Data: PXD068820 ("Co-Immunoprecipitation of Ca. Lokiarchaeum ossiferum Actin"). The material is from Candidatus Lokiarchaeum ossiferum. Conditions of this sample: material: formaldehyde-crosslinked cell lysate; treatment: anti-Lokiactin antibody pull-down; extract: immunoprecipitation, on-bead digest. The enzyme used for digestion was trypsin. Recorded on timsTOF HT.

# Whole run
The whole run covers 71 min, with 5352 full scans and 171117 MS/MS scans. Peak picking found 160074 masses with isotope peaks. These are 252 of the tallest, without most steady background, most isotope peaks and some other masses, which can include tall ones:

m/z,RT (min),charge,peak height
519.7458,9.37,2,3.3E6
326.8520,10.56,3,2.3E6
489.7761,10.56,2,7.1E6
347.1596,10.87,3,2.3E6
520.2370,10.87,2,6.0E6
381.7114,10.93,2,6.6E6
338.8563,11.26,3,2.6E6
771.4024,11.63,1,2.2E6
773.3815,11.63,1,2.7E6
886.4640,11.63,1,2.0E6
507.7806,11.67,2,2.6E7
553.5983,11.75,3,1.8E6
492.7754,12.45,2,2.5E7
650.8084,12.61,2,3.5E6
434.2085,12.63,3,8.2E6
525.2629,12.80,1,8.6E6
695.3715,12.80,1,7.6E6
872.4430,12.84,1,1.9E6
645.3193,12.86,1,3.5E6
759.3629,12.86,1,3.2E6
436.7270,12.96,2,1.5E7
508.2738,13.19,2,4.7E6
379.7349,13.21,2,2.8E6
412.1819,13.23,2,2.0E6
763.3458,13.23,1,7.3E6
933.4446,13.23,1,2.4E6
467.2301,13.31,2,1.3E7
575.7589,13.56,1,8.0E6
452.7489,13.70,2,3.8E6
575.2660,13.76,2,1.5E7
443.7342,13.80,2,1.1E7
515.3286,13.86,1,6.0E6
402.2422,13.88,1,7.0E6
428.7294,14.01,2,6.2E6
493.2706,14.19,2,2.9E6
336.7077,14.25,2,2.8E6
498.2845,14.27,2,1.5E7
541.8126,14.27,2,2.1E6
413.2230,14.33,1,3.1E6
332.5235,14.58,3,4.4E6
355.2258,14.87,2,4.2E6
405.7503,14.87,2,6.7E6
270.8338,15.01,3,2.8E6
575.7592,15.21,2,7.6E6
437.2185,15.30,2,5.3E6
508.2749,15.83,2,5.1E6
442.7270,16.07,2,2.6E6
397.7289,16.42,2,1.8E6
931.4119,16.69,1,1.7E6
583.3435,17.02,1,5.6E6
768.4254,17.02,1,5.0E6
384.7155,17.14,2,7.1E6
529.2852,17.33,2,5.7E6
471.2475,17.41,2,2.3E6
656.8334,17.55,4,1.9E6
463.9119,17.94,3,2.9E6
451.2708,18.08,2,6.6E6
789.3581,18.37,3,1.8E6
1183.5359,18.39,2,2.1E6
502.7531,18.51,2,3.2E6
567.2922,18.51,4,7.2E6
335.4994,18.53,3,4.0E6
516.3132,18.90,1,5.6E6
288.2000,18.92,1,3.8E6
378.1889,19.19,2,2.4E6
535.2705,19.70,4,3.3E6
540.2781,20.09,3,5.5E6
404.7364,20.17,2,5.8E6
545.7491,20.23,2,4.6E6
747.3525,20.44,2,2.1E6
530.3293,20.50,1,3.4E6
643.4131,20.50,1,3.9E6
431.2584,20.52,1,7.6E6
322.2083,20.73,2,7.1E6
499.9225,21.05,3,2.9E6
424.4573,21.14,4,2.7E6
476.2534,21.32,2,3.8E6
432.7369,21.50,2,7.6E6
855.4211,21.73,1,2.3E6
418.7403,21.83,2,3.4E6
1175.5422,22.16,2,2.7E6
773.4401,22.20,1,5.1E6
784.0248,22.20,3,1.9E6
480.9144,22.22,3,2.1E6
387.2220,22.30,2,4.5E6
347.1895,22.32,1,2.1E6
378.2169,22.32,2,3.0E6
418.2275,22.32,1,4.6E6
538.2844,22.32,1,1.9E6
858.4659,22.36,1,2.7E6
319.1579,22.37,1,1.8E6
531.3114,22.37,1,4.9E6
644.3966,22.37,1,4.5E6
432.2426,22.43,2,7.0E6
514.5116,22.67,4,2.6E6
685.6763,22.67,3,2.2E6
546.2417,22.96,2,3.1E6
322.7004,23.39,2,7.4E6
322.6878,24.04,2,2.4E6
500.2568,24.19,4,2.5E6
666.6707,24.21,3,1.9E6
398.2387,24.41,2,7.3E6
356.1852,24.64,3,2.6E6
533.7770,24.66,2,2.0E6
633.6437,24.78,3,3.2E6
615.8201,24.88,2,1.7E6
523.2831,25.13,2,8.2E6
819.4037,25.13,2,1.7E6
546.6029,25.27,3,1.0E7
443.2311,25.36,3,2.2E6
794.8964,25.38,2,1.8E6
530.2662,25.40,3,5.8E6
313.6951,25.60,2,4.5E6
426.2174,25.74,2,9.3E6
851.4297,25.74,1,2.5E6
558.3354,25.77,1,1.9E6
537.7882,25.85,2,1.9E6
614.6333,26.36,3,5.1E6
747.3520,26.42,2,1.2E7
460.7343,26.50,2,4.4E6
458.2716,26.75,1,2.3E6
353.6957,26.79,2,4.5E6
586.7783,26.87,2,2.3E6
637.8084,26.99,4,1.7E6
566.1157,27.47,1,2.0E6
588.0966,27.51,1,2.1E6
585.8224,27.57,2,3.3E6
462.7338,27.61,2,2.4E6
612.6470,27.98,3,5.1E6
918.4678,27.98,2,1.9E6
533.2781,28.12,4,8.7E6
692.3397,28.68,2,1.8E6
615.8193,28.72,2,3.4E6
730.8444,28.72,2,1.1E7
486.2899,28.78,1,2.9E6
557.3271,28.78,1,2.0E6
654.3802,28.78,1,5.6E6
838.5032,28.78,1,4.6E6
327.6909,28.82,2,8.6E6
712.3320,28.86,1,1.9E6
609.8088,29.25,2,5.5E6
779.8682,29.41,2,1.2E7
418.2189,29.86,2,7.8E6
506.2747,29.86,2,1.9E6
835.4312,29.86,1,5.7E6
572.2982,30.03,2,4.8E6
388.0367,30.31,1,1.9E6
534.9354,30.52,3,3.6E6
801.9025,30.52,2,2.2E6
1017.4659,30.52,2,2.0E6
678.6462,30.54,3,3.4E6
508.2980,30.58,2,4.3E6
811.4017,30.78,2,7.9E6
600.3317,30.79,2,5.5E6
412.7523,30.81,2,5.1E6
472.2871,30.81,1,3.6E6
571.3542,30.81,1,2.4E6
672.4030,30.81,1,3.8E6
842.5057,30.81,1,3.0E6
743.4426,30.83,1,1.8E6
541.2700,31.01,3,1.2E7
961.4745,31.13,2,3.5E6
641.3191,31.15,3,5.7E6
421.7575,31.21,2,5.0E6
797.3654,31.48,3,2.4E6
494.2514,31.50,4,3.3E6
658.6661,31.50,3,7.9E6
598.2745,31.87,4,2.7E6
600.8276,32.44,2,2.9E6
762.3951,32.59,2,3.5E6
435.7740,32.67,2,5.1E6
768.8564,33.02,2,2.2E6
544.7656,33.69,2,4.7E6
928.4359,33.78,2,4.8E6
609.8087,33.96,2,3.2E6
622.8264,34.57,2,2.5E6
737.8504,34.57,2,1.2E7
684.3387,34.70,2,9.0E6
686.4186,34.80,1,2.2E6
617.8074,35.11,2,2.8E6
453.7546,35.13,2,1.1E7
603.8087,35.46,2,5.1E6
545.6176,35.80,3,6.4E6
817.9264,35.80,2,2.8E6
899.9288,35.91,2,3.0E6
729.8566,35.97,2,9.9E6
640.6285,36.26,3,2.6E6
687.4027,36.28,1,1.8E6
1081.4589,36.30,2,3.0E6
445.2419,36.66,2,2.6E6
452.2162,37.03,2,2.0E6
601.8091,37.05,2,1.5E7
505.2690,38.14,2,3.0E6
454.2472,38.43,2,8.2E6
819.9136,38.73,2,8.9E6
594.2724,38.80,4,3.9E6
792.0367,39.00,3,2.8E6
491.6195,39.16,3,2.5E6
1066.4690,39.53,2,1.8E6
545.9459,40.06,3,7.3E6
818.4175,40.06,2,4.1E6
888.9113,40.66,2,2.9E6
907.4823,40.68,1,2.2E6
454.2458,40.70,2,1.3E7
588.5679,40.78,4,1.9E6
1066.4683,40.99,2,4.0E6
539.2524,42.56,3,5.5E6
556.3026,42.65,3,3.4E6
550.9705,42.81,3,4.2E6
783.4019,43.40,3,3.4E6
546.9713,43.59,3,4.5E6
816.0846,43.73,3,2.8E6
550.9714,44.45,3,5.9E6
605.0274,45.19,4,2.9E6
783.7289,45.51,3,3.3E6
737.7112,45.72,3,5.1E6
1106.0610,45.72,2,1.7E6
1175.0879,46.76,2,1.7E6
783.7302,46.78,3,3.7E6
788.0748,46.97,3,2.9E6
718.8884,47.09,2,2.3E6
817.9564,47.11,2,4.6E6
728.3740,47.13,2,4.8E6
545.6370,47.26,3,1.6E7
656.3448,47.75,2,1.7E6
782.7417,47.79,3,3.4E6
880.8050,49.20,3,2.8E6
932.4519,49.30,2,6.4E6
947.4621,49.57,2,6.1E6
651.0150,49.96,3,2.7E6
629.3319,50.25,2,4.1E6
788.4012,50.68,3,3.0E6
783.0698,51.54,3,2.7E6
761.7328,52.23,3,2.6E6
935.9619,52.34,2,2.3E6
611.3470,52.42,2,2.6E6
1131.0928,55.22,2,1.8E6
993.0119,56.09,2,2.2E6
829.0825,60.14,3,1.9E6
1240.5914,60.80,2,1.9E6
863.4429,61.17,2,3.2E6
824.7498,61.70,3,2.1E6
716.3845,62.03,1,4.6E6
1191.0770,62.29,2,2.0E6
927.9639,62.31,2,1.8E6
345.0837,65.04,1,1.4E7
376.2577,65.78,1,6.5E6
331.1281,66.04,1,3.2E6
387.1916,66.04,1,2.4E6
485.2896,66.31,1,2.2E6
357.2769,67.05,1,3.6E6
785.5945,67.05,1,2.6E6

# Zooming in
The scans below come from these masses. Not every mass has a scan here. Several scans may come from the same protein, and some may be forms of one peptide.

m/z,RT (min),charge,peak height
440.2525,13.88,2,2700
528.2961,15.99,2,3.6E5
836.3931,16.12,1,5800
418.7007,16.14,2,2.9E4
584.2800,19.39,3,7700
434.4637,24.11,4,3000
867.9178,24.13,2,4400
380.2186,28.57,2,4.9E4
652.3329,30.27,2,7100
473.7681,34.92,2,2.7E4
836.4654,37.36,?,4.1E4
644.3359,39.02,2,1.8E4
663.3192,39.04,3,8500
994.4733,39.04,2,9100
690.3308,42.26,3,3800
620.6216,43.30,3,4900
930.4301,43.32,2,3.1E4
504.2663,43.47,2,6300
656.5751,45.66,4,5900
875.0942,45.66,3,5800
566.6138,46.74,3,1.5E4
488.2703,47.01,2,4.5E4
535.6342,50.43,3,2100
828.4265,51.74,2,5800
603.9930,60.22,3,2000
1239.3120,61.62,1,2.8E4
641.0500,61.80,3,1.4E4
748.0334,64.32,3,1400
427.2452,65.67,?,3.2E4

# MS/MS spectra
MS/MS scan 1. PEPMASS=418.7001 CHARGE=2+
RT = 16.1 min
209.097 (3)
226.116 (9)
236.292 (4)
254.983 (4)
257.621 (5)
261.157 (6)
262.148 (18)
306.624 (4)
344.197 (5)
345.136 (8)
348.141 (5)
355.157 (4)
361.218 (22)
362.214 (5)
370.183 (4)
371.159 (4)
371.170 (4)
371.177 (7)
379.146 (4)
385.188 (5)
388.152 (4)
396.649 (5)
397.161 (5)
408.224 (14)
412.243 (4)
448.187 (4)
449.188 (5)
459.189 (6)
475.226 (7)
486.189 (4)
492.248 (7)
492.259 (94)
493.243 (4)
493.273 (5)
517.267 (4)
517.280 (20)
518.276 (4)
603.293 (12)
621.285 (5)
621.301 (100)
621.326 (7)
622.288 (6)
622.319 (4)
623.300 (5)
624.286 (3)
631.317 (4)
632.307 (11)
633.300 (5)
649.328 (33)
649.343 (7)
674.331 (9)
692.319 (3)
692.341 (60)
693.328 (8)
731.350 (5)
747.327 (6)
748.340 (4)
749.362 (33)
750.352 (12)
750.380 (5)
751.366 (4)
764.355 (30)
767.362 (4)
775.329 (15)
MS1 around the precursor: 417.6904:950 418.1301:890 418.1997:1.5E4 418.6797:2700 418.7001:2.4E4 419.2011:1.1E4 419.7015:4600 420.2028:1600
Fragment annotation: 262.148 -> y2+ +SR | 361.218 -> y3+ +V | 492.259 -> y4+ +M | 621.301 -> y5+ +E | 692.341 -> y6+ +A | 749.362 -> y7+ +G | 345.136 -> b4+ | 344.197 -> y3-NH3+ | 475.226 -> y4-NH3+ | 603.293 -> y5-H2O+ | 674.331 -> y6-H2O+ | 731.350 -> y7-H2O+
Suggested sequence: SGAEMVSR, firm, 99%

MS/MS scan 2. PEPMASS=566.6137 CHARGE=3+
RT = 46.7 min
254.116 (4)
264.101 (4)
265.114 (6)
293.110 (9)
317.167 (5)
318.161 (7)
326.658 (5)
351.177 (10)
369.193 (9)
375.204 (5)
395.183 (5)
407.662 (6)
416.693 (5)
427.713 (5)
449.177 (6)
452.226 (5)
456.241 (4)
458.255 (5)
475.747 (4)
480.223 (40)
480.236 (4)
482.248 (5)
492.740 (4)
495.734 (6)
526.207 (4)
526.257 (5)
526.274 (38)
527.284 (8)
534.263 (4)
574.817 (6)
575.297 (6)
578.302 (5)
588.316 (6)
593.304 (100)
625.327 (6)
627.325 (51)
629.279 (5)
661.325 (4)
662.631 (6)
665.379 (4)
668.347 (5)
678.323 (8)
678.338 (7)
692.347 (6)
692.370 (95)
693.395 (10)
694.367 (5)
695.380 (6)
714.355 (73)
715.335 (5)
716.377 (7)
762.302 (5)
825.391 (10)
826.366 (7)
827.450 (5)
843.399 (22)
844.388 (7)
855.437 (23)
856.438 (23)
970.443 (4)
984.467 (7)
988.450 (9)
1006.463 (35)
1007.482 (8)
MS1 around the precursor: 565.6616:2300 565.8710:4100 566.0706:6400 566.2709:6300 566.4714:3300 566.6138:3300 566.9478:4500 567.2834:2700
Fragment annotation: 526.274 -> y4+ | 627.325 -> y5+ +T | 714.355 -> y6+ +S | 843.399 -> y7+ +E | 1006.463 -> y8+ +Y | 351.177 -> b3+ +HNV | 480.223 -> b4+ +E | 593.304 -> b5+ +I | 692.370 -> b6+ +V | 855.437 -> b7+ +Y | 984.467 -> b8+ +E | 492.740 -> b8++ | 452.226 -> y3-NH3+ | 825.391 -> y7-H2O+ | 826.366 -> y7-NH3+ | 988.450 -> y8-H2O+ | 575.297 -> b5-H2O+ | 456.241 -> internal NVEI | 856.438 -> b7+ iso1
Suggested sequence: HNVEIVYESTGFFR, firm, 99%

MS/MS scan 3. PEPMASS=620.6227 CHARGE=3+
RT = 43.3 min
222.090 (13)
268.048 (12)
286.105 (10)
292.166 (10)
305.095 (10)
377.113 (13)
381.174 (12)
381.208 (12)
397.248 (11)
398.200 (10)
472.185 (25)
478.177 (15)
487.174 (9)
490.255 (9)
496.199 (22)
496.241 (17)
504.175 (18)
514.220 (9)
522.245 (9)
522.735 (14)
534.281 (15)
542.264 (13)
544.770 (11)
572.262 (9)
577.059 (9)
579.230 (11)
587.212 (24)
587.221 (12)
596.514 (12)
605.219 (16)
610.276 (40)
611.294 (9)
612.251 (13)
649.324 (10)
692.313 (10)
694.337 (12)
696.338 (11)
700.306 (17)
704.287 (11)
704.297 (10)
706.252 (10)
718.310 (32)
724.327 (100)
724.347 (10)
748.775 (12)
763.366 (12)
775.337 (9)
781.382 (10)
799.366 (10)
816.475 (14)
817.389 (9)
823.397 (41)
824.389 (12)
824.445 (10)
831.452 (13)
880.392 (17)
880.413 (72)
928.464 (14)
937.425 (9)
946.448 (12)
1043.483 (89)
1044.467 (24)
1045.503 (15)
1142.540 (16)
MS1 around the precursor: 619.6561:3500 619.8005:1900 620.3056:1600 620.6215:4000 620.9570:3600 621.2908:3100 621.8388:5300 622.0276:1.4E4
Fragment annotation: 381.208 -> y3+ +AYK | 496.241 -> y4+ +D | 610.276 -> y5+ +N | 724.327 -> y6+ +N | 823.397 -> y7+ +V | 880.413 -> y8+ +G | 1043.483 -> y9+ +Y | 522.245 -> y9++ | 1142.540 -> y10+ +V | 504.175 -> b4+ | 605.219 -> b5+ +T | 718.310 -> b6+ +I | 817.389 -> b7+ +V | 292.166 -> y2-H2O+ | 587.212 -> b5-H2O+ | 700.306 -> b6-H2O+ | 799.366 -> b7-H2O+ | 377.113 -> internal DC[Carbamidomethyl]T
Suggested sequence: DIDC[Carbamidomethyl]TIVYGVNNDAYK, firm, 99%

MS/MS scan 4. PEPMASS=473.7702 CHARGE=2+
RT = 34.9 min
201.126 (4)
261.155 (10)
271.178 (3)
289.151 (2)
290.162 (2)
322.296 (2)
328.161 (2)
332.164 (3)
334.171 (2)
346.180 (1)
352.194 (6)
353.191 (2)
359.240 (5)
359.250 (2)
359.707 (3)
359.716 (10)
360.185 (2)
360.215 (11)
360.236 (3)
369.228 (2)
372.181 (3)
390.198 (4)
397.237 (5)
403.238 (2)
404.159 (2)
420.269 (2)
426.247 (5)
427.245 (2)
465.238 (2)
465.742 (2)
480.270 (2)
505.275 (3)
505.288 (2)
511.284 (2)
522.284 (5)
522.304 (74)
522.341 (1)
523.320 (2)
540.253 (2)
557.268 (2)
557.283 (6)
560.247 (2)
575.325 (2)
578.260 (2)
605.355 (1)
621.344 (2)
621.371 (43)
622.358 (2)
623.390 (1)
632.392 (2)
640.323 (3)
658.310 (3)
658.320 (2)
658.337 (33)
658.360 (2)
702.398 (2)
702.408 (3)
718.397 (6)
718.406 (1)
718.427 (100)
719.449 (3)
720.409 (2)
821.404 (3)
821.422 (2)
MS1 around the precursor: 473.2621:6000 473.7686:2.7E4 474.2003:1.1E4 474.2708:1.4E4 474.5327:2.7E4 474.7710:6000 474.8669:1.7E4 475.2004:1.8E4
Fragment annotation: 359.240 -> y3+ +AIR | 522.304 -> y4+ +Y | 621.371 -> y5+ +V | 718.427 -> y6+ +P | 359.716 -> y6++ | 271.178 -> y2-NH3+ | 505.275 -> y4-NH3+ | 201.126 -> a2+
Suggested sequence: EVPVYAIR, good, 95%

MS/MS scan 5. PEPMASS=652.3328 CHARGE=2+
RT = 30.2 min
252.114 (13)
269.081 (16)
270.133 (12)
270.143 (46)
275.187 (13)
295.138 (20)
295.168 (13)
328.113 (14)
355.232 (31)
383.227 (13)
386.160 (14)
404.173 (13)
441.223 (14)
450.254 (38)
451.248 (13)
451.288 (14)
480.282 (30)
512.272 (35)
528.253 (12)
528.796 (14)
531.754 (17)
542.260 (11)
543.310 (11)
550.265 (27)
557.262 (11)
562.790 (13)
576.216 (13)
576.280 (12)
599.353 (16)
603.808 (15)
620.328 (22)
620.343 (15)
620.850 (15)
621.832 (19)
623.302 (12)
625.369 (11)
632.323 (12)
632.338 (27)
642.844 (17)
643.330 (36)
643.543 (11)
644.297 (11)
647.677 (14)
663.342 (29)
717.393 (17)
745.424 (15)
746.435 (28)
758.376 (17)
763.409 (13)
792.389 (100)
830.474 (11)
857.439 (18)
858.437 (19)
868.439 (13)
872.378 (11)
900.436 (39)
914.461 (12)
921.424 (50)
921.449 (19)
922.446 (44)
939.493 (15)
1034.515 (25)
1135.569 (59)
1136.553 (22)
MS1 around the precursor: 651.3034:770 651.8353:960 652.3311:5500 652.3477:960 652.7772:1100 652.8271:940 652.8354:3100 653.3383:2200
Fragment annotation: 550.265 -> y5+ | 663.342 -> y6+ +I | 792.389 -> y7+ +E | 921.424 -> y8+ +E | 1034.515 -> y9+ +I | 1135.569 -> y10+ +T | 603.808 -> y11++ +A | 270.143 -> b3+ +PAT | 383.227 -> b4+ +I | 512.272 -> b5+ +E | 868.439 -> b8+ +EIN | 939.493 -> b9+ +A | 599.353 -> y6-CH4SO+ | 857.439 -> y8-CH4SO+ | 623.302 -> b6-H2O+ | 922.446 -> b9-NH3+ | 355.232 -> a4+ | 620.328 -> precursor-CH4SO++ | 643.330 -> precursor-H2O++ | 858.437 -> y8-CH4SO+ iso1
Suggested sequence: PATIEEINAAM[Oxidation]K, firm, 99%

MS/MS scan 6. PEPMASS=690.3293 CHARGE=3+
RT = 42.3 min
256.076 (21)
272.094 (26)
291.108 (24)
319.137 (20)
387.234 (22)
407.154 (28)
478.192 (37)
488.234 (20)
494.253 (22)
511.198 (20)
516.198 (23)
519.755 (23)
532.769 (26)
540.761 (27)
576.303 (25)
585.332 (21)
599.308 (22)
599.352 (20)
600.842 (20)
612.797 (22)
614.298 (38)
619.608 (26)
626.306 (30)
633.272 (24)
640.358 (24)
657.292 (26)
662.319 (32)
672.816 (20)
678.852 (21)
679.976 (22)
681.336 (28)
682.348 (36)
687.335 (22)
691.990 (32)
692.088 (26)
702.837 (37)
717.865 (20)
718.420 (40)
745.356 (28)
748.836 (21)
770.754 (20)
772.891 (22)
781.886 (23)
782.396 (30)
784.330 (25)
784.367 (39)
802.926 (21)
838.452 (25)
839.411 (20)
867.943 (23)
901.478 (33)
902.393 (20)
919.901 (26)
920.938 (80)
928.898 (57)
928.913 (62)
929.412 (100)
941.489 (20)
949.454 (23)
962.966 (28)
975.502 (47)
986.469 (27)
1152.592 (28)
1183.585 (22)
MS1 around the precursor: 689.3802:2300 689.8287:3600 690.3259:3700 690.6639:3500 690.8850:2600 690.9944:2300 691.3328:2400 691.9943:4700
Fragment annotation: 640.358 -> y5+ | 975.502 -> y8+ +SFT | 702.837 -> y12++ | 784.367 -> y13++ +Y | 928.913 -> y15++ +SW[Oxidation] | 919.901 -> y15-H2O++ | 929.412 -> y15++ iso1
Suggested sequence: VLSW[Oxidation]YDNEASFTHQSIR, tentative, 40%; or anything else, tentative, 60%

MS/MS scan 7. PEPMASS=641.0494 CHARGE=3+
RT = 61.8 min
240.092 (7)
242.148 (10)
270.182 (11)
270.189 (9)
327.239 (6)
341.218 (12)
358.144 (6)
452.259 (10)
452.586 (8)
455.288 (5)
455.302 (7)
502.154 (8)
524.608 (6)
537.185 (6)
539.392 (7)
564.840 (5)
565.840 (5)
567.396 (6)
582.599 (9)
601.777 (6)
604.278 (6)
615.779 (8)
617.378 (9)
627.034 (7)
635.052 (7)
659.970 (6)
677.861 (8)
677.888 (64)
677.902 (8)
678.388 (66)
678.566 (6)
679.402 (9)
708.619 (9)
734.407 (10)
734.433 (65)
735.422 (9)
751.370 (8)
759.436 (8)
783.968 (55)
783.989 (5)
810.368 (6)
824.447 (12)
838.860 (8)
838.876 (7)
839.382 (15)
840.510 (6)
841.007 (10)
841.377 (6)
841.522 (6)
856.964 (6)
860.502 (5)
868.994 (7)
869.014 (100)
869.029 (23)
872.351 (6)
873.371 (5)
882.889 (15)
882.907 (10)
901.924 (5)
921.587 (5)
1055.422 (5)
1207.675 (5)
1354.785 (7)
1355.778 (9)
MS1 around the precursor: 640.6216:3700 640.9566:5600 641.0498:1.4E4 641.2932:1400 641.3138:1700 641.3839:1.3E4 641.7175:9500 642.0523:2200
Fragment annotation: 759.436 -> y7+ | 564.840 -> y11++ | 1354.785 -> y13+ +PE | 677.888 -> y13++ | 734.433 -> y14++ +I | 783.968 -> y15++ +V | 840.510 -> y16++ +L | 869.014 -> y17++ +G | 617.378 -> y18+++ +I | 242.148 -> b3+ +AIG | 567.396 -> b6+ +LVI | 860.502 -> y17-NH3++ | 539.392 -> a6+ | 635.052 -> precursor-H2O+++ | 270.182 -> internal GLV | 678.388 -> y13++ iso1 | 841.007 -> y16++ iso1 | 1355.778 -> y13+ iso1
Suggested sequence: AIGLVIPELAGKLDGISVR, good, 90%

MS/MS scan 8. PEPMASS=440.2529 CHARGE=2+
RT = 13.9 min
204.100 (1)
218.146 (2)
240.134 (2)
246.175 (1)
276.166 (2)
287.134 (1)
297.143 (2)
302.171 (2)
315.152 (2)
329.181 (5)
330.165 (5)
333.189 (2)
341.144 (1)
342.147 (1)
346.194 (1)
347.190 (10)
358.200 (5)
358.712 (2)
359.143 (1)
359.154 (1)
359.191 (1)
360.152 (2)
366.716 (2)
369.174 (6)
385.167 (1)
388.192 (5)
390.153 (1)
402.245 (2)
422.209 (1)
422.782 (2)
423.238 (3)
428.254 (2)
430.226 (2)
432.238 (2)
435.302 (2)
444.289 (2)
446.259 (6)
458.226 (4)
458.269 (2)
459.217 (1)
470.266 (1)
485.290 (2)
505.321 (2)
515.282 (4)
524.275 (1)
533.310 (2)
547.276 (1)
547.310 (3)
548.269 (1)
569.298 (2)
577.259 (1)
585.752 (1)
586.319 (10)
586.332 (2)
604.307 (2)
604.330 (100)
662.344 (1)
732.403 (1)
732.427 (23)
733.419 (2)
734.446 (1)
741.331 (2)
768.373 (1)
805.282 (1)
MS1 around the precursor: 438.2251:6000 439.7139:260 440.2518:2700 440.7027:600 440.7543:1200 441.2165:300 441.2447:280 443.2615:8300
Fragment annotation: 218.146 -> y2+ +AK | 347.190 -> y3+ +E | 446.259 -> y4+ +V | 547.310 -> y5+ +T | 604.330 -> y6+ +G | 732.427 -> y7+ +K | 366.716 -> y7++ | 276.166 -> b2+ +FK | 333.189 -> b3+ +G | 533.310 -> b5+ +TV | 662.344 -> b6+ +E | 329.181 -> y3-H2O+ | 330.165 -> y3-NH3+ | 428.254 -> y4-H2O+ | 586.319 -> y6-H2O+ | 358.200 -> y7-NH3++
Suggested sequence: FKGTVEAK, firm, 99%

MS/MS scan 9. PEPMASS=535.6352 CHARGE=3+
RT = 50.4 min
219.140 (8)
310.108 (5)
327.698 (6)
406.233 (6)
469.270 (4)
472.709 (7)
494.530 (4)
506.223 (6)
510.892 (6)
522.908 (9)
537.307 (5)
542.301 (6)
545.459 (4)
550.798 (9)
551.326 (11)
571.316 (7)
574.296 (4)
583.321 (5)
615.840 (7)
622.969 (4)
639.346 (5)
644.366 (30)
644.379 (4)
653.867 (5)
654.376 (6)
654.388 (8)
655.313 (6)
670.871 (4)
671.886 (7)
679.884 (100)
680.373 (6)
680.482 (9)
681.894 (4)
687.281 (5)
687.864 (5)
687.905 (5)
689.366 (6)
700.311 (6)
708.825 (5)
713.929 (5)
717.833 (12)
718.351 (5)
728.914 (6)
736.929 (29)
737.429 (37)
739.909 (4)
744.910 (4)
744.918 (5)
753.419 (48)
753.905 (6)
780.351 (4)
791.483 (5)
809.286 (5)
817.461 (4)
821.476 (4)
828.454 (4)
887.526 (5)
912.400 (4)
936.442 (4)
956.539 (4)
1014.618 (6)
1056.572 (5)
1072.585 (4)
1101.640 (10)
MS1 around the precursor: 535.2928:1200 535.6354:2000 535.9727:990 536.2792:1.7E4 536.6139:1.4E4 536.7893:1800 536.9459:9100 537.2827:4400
Fragment annotation: 1014.618 -> y8+ | 1101.640 -> y9+ +S | 551.326 -> y9++ | 644.366 -> y10++ +W | 679.884 -> y11++ +A | 753.419 -> y12++ +F | 744.910 -> y12-NH3++
Suggested sequence: VFAWSPIRELMKK, good, 90%

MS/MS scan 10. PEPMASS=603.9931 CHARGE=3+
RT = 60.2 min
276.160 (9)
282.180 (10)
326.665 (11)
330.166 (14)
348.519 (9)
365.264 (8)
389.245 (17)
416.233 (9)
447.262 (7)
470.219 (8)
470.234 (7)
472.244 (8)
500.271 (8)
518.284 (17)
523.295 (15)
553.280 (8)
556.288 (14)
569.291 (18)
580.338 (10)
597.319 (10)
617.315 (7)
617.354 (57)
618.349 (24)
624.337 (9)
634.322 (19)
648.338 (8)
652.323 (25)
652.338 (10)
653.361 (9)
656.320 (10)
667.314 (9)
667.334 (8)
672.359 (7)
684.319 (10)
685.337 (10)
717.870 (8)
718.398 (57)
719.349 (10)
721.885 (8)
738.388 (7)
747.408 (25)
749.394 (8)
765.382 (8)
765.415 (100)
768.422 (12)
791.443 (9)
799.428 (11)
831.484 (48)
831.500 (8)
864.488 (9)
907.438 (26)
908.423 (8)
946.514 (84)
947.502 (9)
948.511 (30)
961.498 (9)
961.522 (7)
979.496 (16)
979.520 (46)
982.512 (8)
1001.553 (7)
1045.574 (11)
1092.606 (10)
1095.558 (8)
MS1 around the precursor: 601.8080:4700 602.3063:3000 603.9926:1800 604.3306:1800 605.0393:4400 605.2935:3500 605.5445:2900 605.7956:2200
Fragment annotation: 276.160 -> y2+ +EK | 389.245 -> y3+ +L | 518.284 -> y4+ +E | 617.354 -> y5+ +V | 718.398 -> y6+ +T | 831.484 -> y7+ +L | 946.514 -> y8+ +D | 1045.574 -> y9+ +V | 523.295 -> y9++ | 652.323 -> b7+ | 765.415 -> b8+ +L | 864.488 -> b9+ +V | 979.520 -> b10+ +D | 1092.606 -> b11+ +L | 500.271 -> y4-H2O+ | 749.394 -> y14-NH3++ | 634.322 -> b7-H2O+ | 747.408 -> b8-H2O+ | 961.498 -> b10-H2O+ | 624.337 -> a7+ | 330.166 -> internal DLT
Suggested sequence: VPVPDGSLVDLTVELEK, good, 90%

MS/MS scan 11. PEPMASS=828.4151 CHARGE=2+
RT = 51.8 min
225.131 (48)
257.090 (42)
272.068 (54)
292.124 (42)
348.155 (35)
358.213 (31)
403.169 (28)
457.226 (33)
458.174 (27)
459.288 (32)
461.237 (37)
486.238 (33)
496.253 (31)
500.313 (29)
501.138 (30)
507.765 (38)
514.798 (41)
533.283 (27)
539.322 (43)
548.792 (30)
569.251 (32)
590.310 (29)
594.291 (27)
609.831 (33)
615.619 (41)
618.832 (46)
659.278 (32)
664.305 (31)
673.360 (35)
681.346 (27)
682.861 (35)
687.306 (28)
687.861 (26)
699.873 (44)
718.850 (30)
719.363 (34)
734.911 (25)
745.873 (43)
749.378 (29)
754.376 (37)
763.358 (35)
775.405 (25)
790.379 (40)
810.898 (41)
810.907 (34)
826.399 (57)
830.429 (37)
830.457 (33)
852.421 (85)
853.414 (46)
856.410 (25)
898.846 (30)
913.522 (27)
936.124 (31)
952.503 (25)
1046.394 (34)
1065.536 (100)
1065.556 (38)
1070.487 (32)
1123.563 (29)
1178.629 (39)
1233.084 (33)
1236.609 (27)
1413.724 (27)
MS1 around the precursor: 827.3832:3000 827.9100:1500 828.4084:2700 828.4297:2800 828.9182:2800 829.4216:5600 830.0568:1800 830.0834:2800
Fragment annotation: 496.253 -> y4+ | 852.421 -> y7+ +QDL | 1065.536 -> y9+ +NV | 1178.629 -> y10+ +I | 718.850 -> y12++ +EE | 754.376 -> y13++ +A | 348.155 -> b3+ +FAE | 745.873 -> y13-NH3++ | 687.306 -> b6-NH3+
Suggested sequence: FAEEINVQDLSSFR picked at isotope +1, firm, 99%

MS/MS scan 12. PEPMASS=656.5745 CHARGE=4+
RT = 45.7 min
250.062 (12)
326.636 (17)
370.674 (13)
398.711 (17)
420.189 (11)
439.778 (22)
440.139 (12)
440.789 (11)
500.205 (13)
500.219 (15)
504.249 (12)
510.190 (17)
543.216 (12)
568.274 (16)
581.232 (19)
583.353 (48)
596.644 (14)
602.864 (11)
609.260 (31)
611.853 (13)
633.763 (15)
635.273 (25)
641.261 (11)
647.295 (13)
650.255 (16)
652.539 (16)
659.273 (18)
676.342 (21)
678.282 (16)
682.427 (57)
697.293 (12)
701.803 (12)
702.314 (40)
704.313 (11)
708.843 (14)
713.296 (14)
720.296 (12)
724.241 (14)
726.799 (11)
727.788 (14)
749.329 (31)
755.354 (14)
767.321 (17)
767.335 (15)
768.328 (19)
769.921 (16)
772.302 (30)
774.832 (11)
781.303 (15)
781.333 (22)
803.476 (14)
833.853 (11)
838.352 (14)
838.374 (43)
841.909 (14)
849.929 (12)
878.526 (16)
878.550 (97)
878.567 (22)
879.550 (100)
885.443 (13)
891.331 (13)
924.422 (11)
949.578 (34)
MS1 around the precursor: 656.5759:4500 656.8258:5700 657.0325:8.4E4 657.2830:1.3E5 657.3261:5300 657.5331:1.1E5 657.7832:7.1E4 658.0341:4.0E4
Fragment annotation: 583.353 -> y5+ | 682.427 -> y6+ +V | 878.550 -> y8+ +PV | 439.778 -> y8++ | 949.578 -> y9+ +A | 611.853 -> y11++ +C[Carbamidomethyl]L | 769.921 -> y14++ +TTN | 849.929 -> y15++ +C[Carbamidomethyl] | 510.190 -> b5+ | 609.260 -> b6+ +V | 767.335 -> b8+ +SA | 838.374 -> b9+ +A | 543.216 -> b11++ +SC[Carbamidomethyl] | 781.303 -> b15++ | 678.282 -> b7-H2O+ | 749.329 -> b8-H2O+ | 635.273 -> b13-H2O++ | 772.302 -> b15-H2O++ | 879.550 -> y8+ iso1
Suggested sequence: GEHDAVSAASC[Carbamidomethyl]TTNC[Carbamidomethyl]LAPVVSVLHK, firm, 99%

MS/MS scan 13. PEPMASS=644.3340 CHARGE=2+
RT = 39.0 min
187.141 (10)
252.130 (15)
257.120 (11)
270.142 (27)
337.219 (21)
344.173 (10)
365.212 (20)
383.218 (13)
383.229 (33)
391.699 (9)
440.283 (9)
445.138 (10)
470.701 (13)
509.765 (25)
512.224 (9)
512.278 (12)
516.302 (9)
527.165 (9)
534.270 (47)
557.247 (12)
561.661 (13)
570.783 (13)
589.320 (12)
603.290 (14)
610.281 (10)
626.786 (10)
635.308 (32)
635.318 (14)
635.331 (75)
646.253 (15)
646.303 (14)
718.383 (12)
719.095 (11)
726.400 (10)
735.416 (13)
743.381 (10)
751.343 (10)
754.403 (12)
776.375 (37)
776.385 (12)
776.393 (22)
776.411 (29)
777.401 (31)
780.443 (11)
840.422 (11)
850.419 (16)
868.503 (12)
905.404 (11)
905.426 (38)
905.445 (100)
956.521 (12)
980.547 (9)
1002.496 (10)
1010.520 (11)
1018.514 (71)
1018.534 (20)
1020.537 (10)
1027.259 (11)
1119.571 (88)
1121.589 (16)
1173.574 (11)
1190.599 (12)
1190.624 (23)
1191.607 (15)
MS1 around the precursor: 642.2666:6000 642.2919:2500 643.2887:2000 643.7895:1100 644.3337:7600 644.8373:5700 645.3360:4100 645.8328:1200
Against scan 5, the neutral mass is about 16.00 Da lighter. The peaks in common include that scan's b3+, b4+ and b5+. Shifted by that mass: that scan's y5+ to 534.270, y7+ to 776.393, y8+ to 905.445, y9+ to 1018.534, y10+ to 1119.571.
Fragment annotation: 534.270 -> y5+ | 776.393 -> y7+ +EI | 905.445 -> y8+ +E | 1018.534 -> y9+ +I | 509.765 -> y9++ | 1119.571 -> y10+ +T | 1190.599 -> y11+ +A | 270.142 -> b3+ +PAT | 383.229 -> b4+ +I | 512.278 -> b5+ +E | 754.403 -> b7+ +EI | 1010.520 -> b10+ +NAA | 1173.574 -> y11-NH3+ | 252.130 -> b3-H2O+ | 365.212 -> b4-H2O+ | 850.419 -> b8-H2O+ | 726.400 -> a7+ | 635.331 -> precursor-H2O++ | 1191.607 -> y11+ iso1
Suggested sequence: PATIEEINAAMK, firm, 99%

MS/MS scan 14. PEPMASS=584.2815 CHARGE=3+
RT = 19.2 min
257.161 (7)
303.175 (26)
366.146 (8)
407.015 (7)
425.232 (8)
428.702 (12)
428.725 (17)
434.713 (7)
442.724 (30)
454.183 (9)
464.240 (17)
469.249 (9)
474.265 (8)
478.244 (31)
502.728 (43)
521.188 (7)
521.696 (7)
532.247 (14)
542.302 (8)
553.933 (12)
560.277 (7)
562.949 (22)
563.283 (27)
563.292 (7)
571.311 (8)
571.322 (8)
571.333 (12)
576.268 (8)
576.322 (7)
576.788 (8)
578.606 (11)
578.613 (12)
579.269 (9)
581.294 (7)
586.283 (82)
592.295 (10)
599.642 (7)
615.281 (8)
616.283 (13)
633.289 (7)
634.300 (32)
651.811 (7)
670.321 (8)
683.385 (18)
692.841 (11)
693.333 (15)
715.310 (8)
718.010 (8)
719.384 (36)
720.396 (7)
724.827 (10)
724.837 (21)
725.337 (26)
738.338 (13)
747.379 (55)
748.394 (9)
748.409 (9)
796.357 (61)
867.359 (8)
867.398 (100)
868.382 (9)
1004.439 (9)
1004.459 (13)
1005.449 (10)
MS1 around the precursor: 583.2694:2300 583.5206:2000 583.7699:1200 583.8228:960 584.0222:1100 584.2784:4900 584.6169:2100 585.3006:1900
Fragment annotation: 303.175 -> y2+ +QR | 532.247 -> y4+ +ND | 633.289 -> y5+ +T | 796.357 -> y6+ +Y | 867.398 -> y7+ +A | 1004.459 -> y8+ +H | 502.728 -> y8++ | 634.300 -> b6+ | 747.379 -> b7+ +I | 442.724 -> b8++ +H | 478.244 -> b9++ +A | 724.837 -> b13++ | 615.281 -> y5-H2O+ | 651.811 -> y11-NH3++ | 725.337 -> y12-NH3++ | 469.249 -> b5-CH4SO+ | 616.283 -> b6-H2O+ | 683.385 -> b7-CH4SO+ | 719.384 -> a7+ | 562.949 -> precursor-CH4SO+++ | 578.606 -> precursor-NH3+++ | 563.283 -> precursor-CH4SO+++ iso1
Suggested sequence: RGAM[Oxidation]TTIHAYTNDQR, firm, 99%

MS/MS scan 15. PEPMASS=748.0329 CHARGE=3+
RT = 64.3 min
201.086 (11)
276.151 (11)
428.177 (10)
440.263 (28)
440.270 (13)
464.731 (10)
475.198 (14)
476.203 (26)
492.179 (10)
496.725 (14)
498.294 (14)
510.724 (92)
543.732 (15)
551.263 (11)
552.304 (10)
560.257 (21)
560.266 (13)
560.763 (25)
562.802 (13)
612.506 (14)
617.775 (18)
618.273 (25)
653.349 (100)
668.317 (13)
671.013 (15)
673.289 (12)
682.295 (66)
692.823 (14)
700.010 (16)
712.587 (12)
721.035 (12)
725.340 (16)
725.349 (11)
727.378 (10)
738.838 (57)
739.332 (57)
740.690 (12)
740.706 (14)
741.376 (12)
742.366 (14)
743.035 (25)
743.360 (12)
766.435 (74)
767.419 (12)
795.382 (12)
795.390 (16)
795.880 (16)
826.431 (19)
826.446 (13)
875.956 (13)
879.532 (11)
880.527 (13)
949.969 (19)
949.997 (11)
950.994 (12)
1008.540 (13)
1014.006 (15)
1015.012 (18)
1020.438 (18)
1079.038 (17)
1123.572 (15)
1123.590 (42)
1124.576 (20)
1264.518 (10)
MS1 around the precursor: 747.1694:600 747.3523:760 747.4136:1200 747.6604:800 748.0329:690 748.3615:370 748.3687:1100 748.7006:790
Fragment annotation: 276.151 -> y2+ +EK | 552.304 -> y4+ +YL | 653.349 -> y5+ +T | 766.435 -> y6+ +I | 879.532 -> y7+ +L | 440.263 -> y7++ | 1123.590 -> y9+ +DE | 826.431 -> y14++ | 875.956 -> y15++ +V | 1014.006 -> y17++ +EM[Oxidation] | 492.179 -> b5+ | 475.198 -> b9++ | 1020.438 -> b10+ +A | 510.724 -> b10++ | 560.257 -> b11++ +V | 617.775 -> b12++ +D | 682.295 -> b13++ +E | 738.838 -> b14++ +L | 795.382 -> b15++ +I | 428.177 -> b5-CH4SO+ | 551.263 -> b11-H2O++ | 673.289 -> b13-H2O++ | 742.366 -> precursor-NH3+++ | 201.086 -> internal AE | 560.763 -> b11++ iso1 | 618.273 -> b12++ iso1 | 795.880 -> b15++ iso1
Suggested sequence: SGAEM[Oxidation]VSRDAVDELITYLEK, firm, 99%

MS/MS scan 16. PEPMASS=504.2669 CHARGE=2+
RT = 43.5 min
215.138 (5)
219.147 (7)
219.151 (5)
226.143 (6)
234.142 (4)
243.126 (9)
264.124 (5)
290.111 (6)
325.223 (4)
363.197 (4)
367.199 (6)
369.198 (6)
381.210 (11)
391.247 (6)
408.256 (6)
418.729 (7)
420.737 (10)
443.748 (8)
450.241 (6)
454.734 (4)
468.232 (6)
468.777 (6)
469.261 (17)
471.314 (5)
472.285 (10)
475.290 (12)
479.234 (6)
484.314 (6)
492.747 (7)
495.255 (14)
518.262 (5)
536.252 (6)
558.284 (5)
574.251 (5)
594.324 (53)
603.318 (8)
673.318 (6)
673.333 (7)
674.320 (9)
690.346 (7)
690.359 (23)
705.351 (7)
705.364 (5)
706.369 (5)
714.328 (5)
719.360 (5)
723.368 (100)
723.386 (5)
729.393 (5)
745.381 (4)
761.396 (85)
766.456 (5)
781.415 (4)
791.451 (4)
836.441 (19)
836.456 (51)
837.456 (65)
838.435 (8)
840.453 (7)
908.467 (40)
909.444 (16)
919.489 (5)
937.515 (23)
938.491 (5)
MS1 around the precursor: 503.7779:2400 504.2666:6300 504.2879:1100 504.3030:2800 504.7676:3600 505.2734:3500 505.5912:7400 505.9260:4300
Fragment annotation: 472.285 -> y4+ | 690.359 -> y5+ +W[Dioxidation] | 761.396 -> y6+ +A | 908.467 -> y7+ +F | 454.734 -> y7++ | 536.252 -> b4+ | 673.333 -> y5-NH3+ | 219.151 -> a2+
Suggested sequence: VFAW[Dioxidation]SPIR, good, 90%

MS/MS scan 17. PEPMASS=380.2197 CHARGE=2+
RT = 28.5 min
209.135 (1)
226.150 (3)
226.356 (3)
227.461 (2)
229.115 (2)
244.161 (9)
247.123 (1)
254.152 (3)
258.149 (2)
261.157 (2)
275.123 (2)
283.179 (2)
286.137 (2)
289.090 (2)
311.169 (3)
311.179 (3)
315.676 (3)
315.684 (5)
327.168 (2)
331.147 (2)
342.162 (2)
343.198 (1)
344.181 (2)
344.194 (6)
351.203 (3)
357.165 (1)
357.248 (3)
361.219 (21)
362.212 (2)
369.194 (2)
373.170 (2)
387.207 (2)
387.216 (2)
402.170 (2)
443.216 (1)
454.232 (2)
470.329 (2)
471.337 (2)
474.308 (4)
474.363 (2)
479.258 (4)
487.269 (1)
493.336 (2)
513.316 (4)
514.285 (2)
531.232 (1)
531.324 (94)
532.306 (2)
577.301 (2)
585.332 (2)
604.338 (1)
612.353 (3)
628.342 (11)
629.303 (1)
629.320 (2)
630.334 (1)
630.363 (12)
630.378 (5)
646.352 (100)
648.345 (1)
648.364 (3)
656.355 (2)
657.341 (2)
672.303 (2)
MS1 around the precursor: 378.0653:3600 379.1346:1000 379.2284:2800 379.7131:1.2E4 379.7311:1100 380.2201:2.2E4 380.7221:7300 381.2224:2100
Fragment annotation: 361.219 -> y3+ +SVR | 474.308 -> y4+ +I | 531.324 -> y5+ +G | 646.352 -> y6+ +D | 229.115 -> b2+ +LD | 286.137 -> b3+ +G | 585.332 -> b6+ +ISV | 344.194 -> y3-NH3+ | 513.316 -> y5-H2O+ | 628.342 -> y6-H2O+ | 629.320 -> y6-NH3+ | 258.149 -> a3+ | 373.170 -> internal DGIS
Suggested sequence: LDGISVR, firm, 99%

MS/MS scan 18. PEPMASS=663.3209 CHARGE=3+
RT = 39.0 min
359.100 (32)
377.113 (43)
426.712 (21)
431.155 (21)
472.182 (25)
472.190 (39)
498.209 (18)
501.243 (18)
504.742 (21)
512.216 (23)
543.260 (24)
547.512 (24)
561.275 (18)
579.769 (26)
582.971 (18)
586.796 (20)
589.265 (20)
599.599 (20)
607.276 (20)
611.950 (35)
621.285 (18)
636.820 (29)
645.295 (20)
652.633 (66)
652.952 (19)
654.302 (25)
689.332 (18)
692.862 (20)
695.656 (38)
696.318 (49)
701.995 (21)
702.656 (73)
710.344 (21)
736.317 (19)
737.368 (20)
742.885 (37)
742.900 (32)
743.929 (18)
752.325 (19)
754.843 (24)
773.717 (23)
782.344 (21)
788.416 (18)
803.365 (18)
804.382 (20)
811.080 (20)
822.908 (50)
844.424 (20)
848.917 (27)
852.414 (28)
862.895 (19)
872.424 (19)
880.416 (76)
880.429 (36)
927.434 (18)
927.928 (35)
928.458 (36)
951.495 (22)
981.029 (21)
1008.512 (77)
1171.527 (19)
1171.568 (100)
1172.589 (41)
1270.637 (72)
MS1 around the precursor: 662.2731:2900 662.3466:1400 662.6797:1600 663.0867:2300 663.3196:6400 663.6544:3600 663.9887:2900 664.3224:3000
Against scan 3, this peptide measures about 128.09 Da heavier. Moved by the same mass: that scan's y6+ to 852.414 (y7+ here), y7+ to 951.495 (y8+ here), y8+ to 1008.512 (y9+ here), y9+ to 1171.568 (y10+ here), y10+ to 1270.637 (y11+ here).
Fragment annotation: 852.414 -> y7+ | 426.712 -> y7++ | 951.495 -> y8+ +V | 1008.512 -> y9+ +G | 1171.568 -> y10+ +Y | 1270.637 -> y11+ +V | 742.885 -> y13++ +TI | 822.908 -> y14++ +C[Carbamidomethyl] | 880.416 -> y15++ +D | 928.458 -> y16-NH3++ | 359.100 -> internal DC[Carbamidomethyl]T-H2O | 377.113 -> internal DC[Carbamidomethyl]T
Suggested sequence: DIDC[Carbamidomethyl]TIVYGVNNDAYKK, firm, 99%

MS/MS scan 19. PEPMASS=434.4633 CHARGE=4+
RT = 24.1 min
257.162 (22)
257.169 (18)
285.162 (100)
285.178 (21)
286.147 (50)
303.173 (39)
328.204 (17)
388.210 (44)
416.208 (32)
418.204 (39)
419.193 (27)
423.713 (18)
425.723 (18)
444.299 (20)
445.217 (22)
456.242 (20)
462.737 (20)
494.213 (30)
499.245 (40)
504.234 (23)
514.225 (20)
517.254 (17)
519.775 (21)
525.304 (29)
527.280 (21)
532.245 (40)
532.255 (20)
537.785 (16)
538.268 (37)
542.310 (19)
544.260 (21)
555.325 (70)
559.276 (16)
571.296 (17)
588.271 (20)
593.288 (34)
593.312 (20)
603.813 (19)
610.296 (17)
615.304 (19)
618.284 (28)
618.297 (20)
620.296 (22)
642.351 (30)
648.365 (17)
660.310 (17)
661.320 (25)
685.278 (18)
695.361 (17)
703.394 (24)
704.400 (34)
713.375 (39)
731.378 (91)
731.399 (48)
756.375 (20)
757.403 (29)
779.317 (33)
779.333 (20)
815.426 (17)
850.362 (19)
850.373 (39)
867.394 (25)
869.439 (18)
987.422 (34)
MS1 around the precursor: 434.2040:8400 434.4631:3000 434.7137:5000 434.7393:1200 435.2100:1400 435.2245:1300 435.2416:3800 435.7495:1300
Relative to scan 14, this peptide measures about 16.00 Da lighter. Shared peaks include that scan's y2+, y4+ and y7+. Moved by the same mass: that scan's b6+ to 618.297, b7+ to 731.378.
Fragment annotation: 303.173 -> y2+ +QR | 418.204 -> y3+ +D | 532.245 -> y4+ +N | 867.394 -> y7+ +AYT | 559.276 -> y9++ +IH | 660.310 -> y11++ +TT | 285.162 -> b3+ +RGA | 416.208 -> b4+ +M | 517.254 -> b5+ +T | 618.297 -> b6+ +T | 731.378 -> b7+ +I | 286.147 -> y2-NH3+ | 779.333 -> y6-NH3+ | 850.373 -> y7-NH3+ | 987.422 -> y8-NH3+ | 494.213 -> y8-NH3++ | 499.245 -> b5-H2O+ | 713.375 -> b7-H2O+ | 425.723 -> b8-H2O++ | 593.288 -> b11-H2O++ | 257.169 -> a3+ | 388.210 -> a4+ | 703.394 -> a7+
Suggested sequence: RGAMTTIHAYTNDQR, firm, 99%

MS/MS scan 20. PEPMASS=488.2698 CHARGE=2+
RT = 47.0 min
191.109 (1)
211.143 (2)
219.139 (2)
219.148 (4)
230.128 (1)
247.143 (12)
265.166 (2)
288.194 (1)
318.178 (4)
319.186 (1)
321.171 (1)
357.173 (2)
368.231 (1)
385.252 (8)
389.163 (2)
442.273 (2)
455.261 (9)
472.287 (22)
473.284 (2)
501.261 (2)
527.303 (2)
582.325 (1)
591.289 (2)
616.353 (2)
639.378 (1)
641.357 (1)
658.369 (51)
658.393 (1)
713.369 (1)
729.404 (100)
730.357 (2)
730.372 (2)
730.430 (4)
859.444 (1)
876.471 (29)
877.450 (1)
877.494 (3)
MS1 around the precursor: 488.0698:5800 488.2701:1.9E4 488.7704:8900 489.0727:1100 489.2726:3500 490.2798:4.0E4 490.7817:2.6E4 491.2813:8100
Compared with scan 16, the neutral mass is about 31.99 Da lighter. Shared peaks include that scan's y4+. Moved by the same mass: that scan's y5+ to 658.369, y6+ to 729.404, y7+ to 876.471.
Fragment annotation: 385.252 -> y3+ +PIR | 472.287 -> y4+ +S | 658.369 -> y5+ +W | 729.404 -> y6+ +A | 876.471 -> y7+ +F | 247.143 -> b2+ +VF | 318.178 -> b3+ +A | 591.289 -> b5+ +WS | 368.231 -> y3-NH3+ | 455.261 -> y4-NH3+ | 321.171 -> y5-NH3++ | 859.444 -> y7-NH3+ | 219.148 -> a2+ | 211.143 -> internal PI
Suggested sequence: VFAWSPIR, firm, 99%

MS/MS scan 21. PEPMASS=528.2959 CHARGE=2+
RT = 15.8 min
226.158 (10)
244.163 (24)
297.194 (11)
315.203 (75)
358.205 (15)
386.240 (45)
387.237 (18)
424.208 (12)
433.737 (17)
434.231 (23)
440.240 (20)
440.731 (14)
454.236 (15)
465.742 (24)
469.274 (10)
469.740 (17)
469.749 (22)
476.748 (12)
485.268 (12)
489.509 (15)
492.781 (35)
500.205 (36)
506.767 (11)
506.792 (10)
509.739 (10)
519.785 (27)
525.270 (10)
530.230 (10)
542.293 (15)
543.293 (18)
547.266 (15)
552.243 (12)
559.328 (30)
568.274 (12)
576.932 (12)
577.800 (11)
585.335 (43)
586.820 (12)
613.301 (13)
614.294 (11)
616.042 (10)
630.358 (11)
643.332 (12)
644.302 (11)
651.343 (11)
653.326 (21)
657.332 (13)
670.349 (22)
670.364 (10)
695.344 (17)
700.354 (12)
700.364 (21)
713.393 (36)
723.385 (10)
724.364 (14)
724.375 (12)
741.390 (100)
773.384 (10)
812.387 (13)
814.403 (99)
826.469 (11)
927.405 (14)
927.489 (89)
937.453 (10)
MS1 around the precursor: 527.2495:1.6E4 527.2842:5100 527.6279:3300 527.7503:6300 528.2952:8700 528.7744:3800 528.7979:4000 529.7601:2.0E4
Fragment annotation: 244.163 -> y2+ +PK | 315.203 -> y3+ +A | 386.240 -> y4+ +A | 700.364 -> y7+ +NAE | 670.349 -> b6+ | 741.390 -> b7+ +A | 297.194 -> y3-H2O+ | 653.326 -> b6-NH3+ | 724.364 -> b7-NH3+ | 519.785 -> precursor-NH3++
Suggested sequence: EIINAEAAPK, fair, 75%; or anything else, speculative, 25%

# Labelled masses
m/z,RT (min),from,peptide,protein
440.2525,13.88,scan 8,FKGTVEAK,glyceraldehyde-3-phosphate dehydrogenase (NAD(P)(+)) (phosphorylating) (A0ABY6HZS9)
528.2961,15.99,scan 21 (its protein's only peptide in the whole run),EIINAEAAPK (uncertain),"2-iminobutanoate/2-iminopropanoate deaminase (A0ABY6HXV6), if the peptide is right (rests on one peptide)"
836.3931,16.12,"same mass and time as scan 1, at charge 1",SGAEMVSR,Archaeal histone A (A0ABY6HTI7)
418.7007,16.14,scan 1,SGAEMVSR,Archaeal histone A (A0ABY6HTI7)
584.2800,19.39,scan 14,RGAM[Oxidation]TTIHAYTNDQR,glyceraldehyde-3-phosphate dehydrogenase (NAD(P)(+)) (phosphorylating) (A0ABY6HZS9)
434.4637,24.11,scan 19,RGAMTTIHAYTNDQR,glyceraldehyde-3-phosphate dehydrogenase (NAD(P)(+)) (phosphorylating) (A0ABY6HZS9)
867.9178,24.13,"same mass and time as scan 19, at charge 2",RGAMTTIHAYTNDQR,glyceraldehyde-3-phosphate dehydrogenase (NAD(P)(+)) (phosphorylating) (A0ABY6HZS9)
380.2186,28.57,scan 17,LDGISVR,glyceraldehyde-3-phosphate dehydrogenase (NAD(P)(+)) (phosphorylating) (A0ABY6HZS9)
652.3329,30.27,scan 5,PATIEEINAAM[Oxidation]K,glyceraldehyde-3-phosphate dehydrogenase (NAD(P)(+)) (phosphorylating) (A0ABY6HZS9)
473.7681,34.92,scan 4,EVPVYAIR,glyceraldehyde-3-phosphate dehydrogenase (NAD(P)(+)) (phosphorylating) (A0ABY6HZS9)
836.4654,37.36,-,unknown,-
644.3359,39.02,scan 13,PATIEEINAAMK,glyceraldehyde-3-phosphate dehydrogenase (NAD(P)(+)) (phosphorylating) (A0ABY6HZS9)
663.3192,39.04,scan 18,DIDC[Carbamidomethyl]TIVYGVNNDAYKK,glyceraldehyde-3-phosphate dehydrogenase (NAD(P)(+)) (phosphorylating) (A0ABY6HZS9)
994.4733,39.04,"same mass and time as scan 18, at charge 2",DIDC[Carbamidomethyl]TIVYGVNNDAYKK,glyceraldehyde-3-phosphate dehydrogenase (NAD(P)(+)) (phosphorylating) (A0ABY6HZS9)
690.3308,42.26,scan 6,VLSW[Oxidation]YDNEASFTHQSIR (only a guess),"glyceraldehyde-3-phosphate dehydrogenase (NAD(P)(+)) (phosphorylating) (A0ABY6HZS9), if the peptide is right"
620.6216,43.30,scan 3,DIDC[Carbamidomethyl]TIVYGVNNDAYK,glyceraldehyde-3-phosphate dehydrogenase (NAD(P)(+)) (phosphorylating) (A0ABY6HZS9)
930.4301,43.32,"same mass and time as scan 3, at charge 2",DIDC[Carbamidomethyl]TIVYGVNNDAYK,glyceraldehyde-3-phosphate dehydrogenase (NAD(P)(+)) (phosphorylating) (A0ABY6HZS9)
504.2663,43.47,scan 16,VFAW[Dioxidation]SPIR,Archaeal histone A (A0ABY6HTI7)
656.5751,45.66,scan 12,GEHDAVSAASC[Carbamidomethyl]TTNC[Carbamidomethyl]LAPVVSVLHK,glyceraldehyde-3-phosphate dehydrogenase (NAD(P)(+)) (phosphorylating) (A0ABY6HZS9)
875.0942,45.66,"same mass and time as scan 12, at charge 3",GEHDAVSAASC[Carbamidomethyl]TTNC[Carbamidomethyl]LAPVVSVLHK,glyceraldehyde-3-phosphate dehydrogenase (NAD(P)(+)) (phosphorylating) (A0ABY6HZS9)
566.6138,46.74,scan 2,HNVEIVYESTGFFR,glyceraldehyde-3-phosphate dehydrogenase (NAD(P)(+)) (phosphorylating) (A0ABY6HZS9)
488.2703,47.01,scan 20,VFAWSPIR,Archaeal histone A (A0ABY6HTI7)
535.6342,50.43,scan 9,VFAWSPIRELMKK,Archaeal histone A (A0ABY6HTI7)
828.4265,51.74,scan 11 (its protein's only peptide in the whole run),FAEEINVQDLSSFR picked at isotope +1,GTP-binding protein (A0ABY6HWH0) (rests on one peptide)
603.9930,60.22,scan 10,VPVPDGSLVDLTVELEK,glyceraldehyde-3-phosphate dehydrogenase (NAD(P)(+)) (phosphorylating) (A0ABY6HZS9)
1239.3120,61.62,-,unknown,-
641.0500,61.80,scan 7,AIGLVIPELAGKLDGISVR,glyceraldehyde-3-phosphate dehydrogenase (NAD(P)(+)) (phosphorylating) (A0ABY6HZS9)
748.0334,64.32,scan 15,SGAEM[Oxidation]VSRDAVDELITYLEK,Archaeal histone A (A0ABY6HTI7)
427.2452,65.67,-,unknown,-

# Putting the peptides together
- Scans 1, 9, 15, 16 and 20: 4 peptides of Archaeal histone A (NEF87_003109, A0ABY6HTI7). These scans cover residues 3-35 of its 69 residues.
- Scans 2, 3, 4, 5, 7, 8, 10, 12, 13, 14, 17, 18 and 19: 11 peptides of glyceraldehyde-3-phosphate dehydrogenase (NAD(P)(+)) (phosphorylating) (NEF87_004364, A0ABY6HZS9). These scans cover residues 54-61, 71-78, 88-101, 127-168, 174-188 and 217-264 of its 332 residues. Scan 6 may belong here too.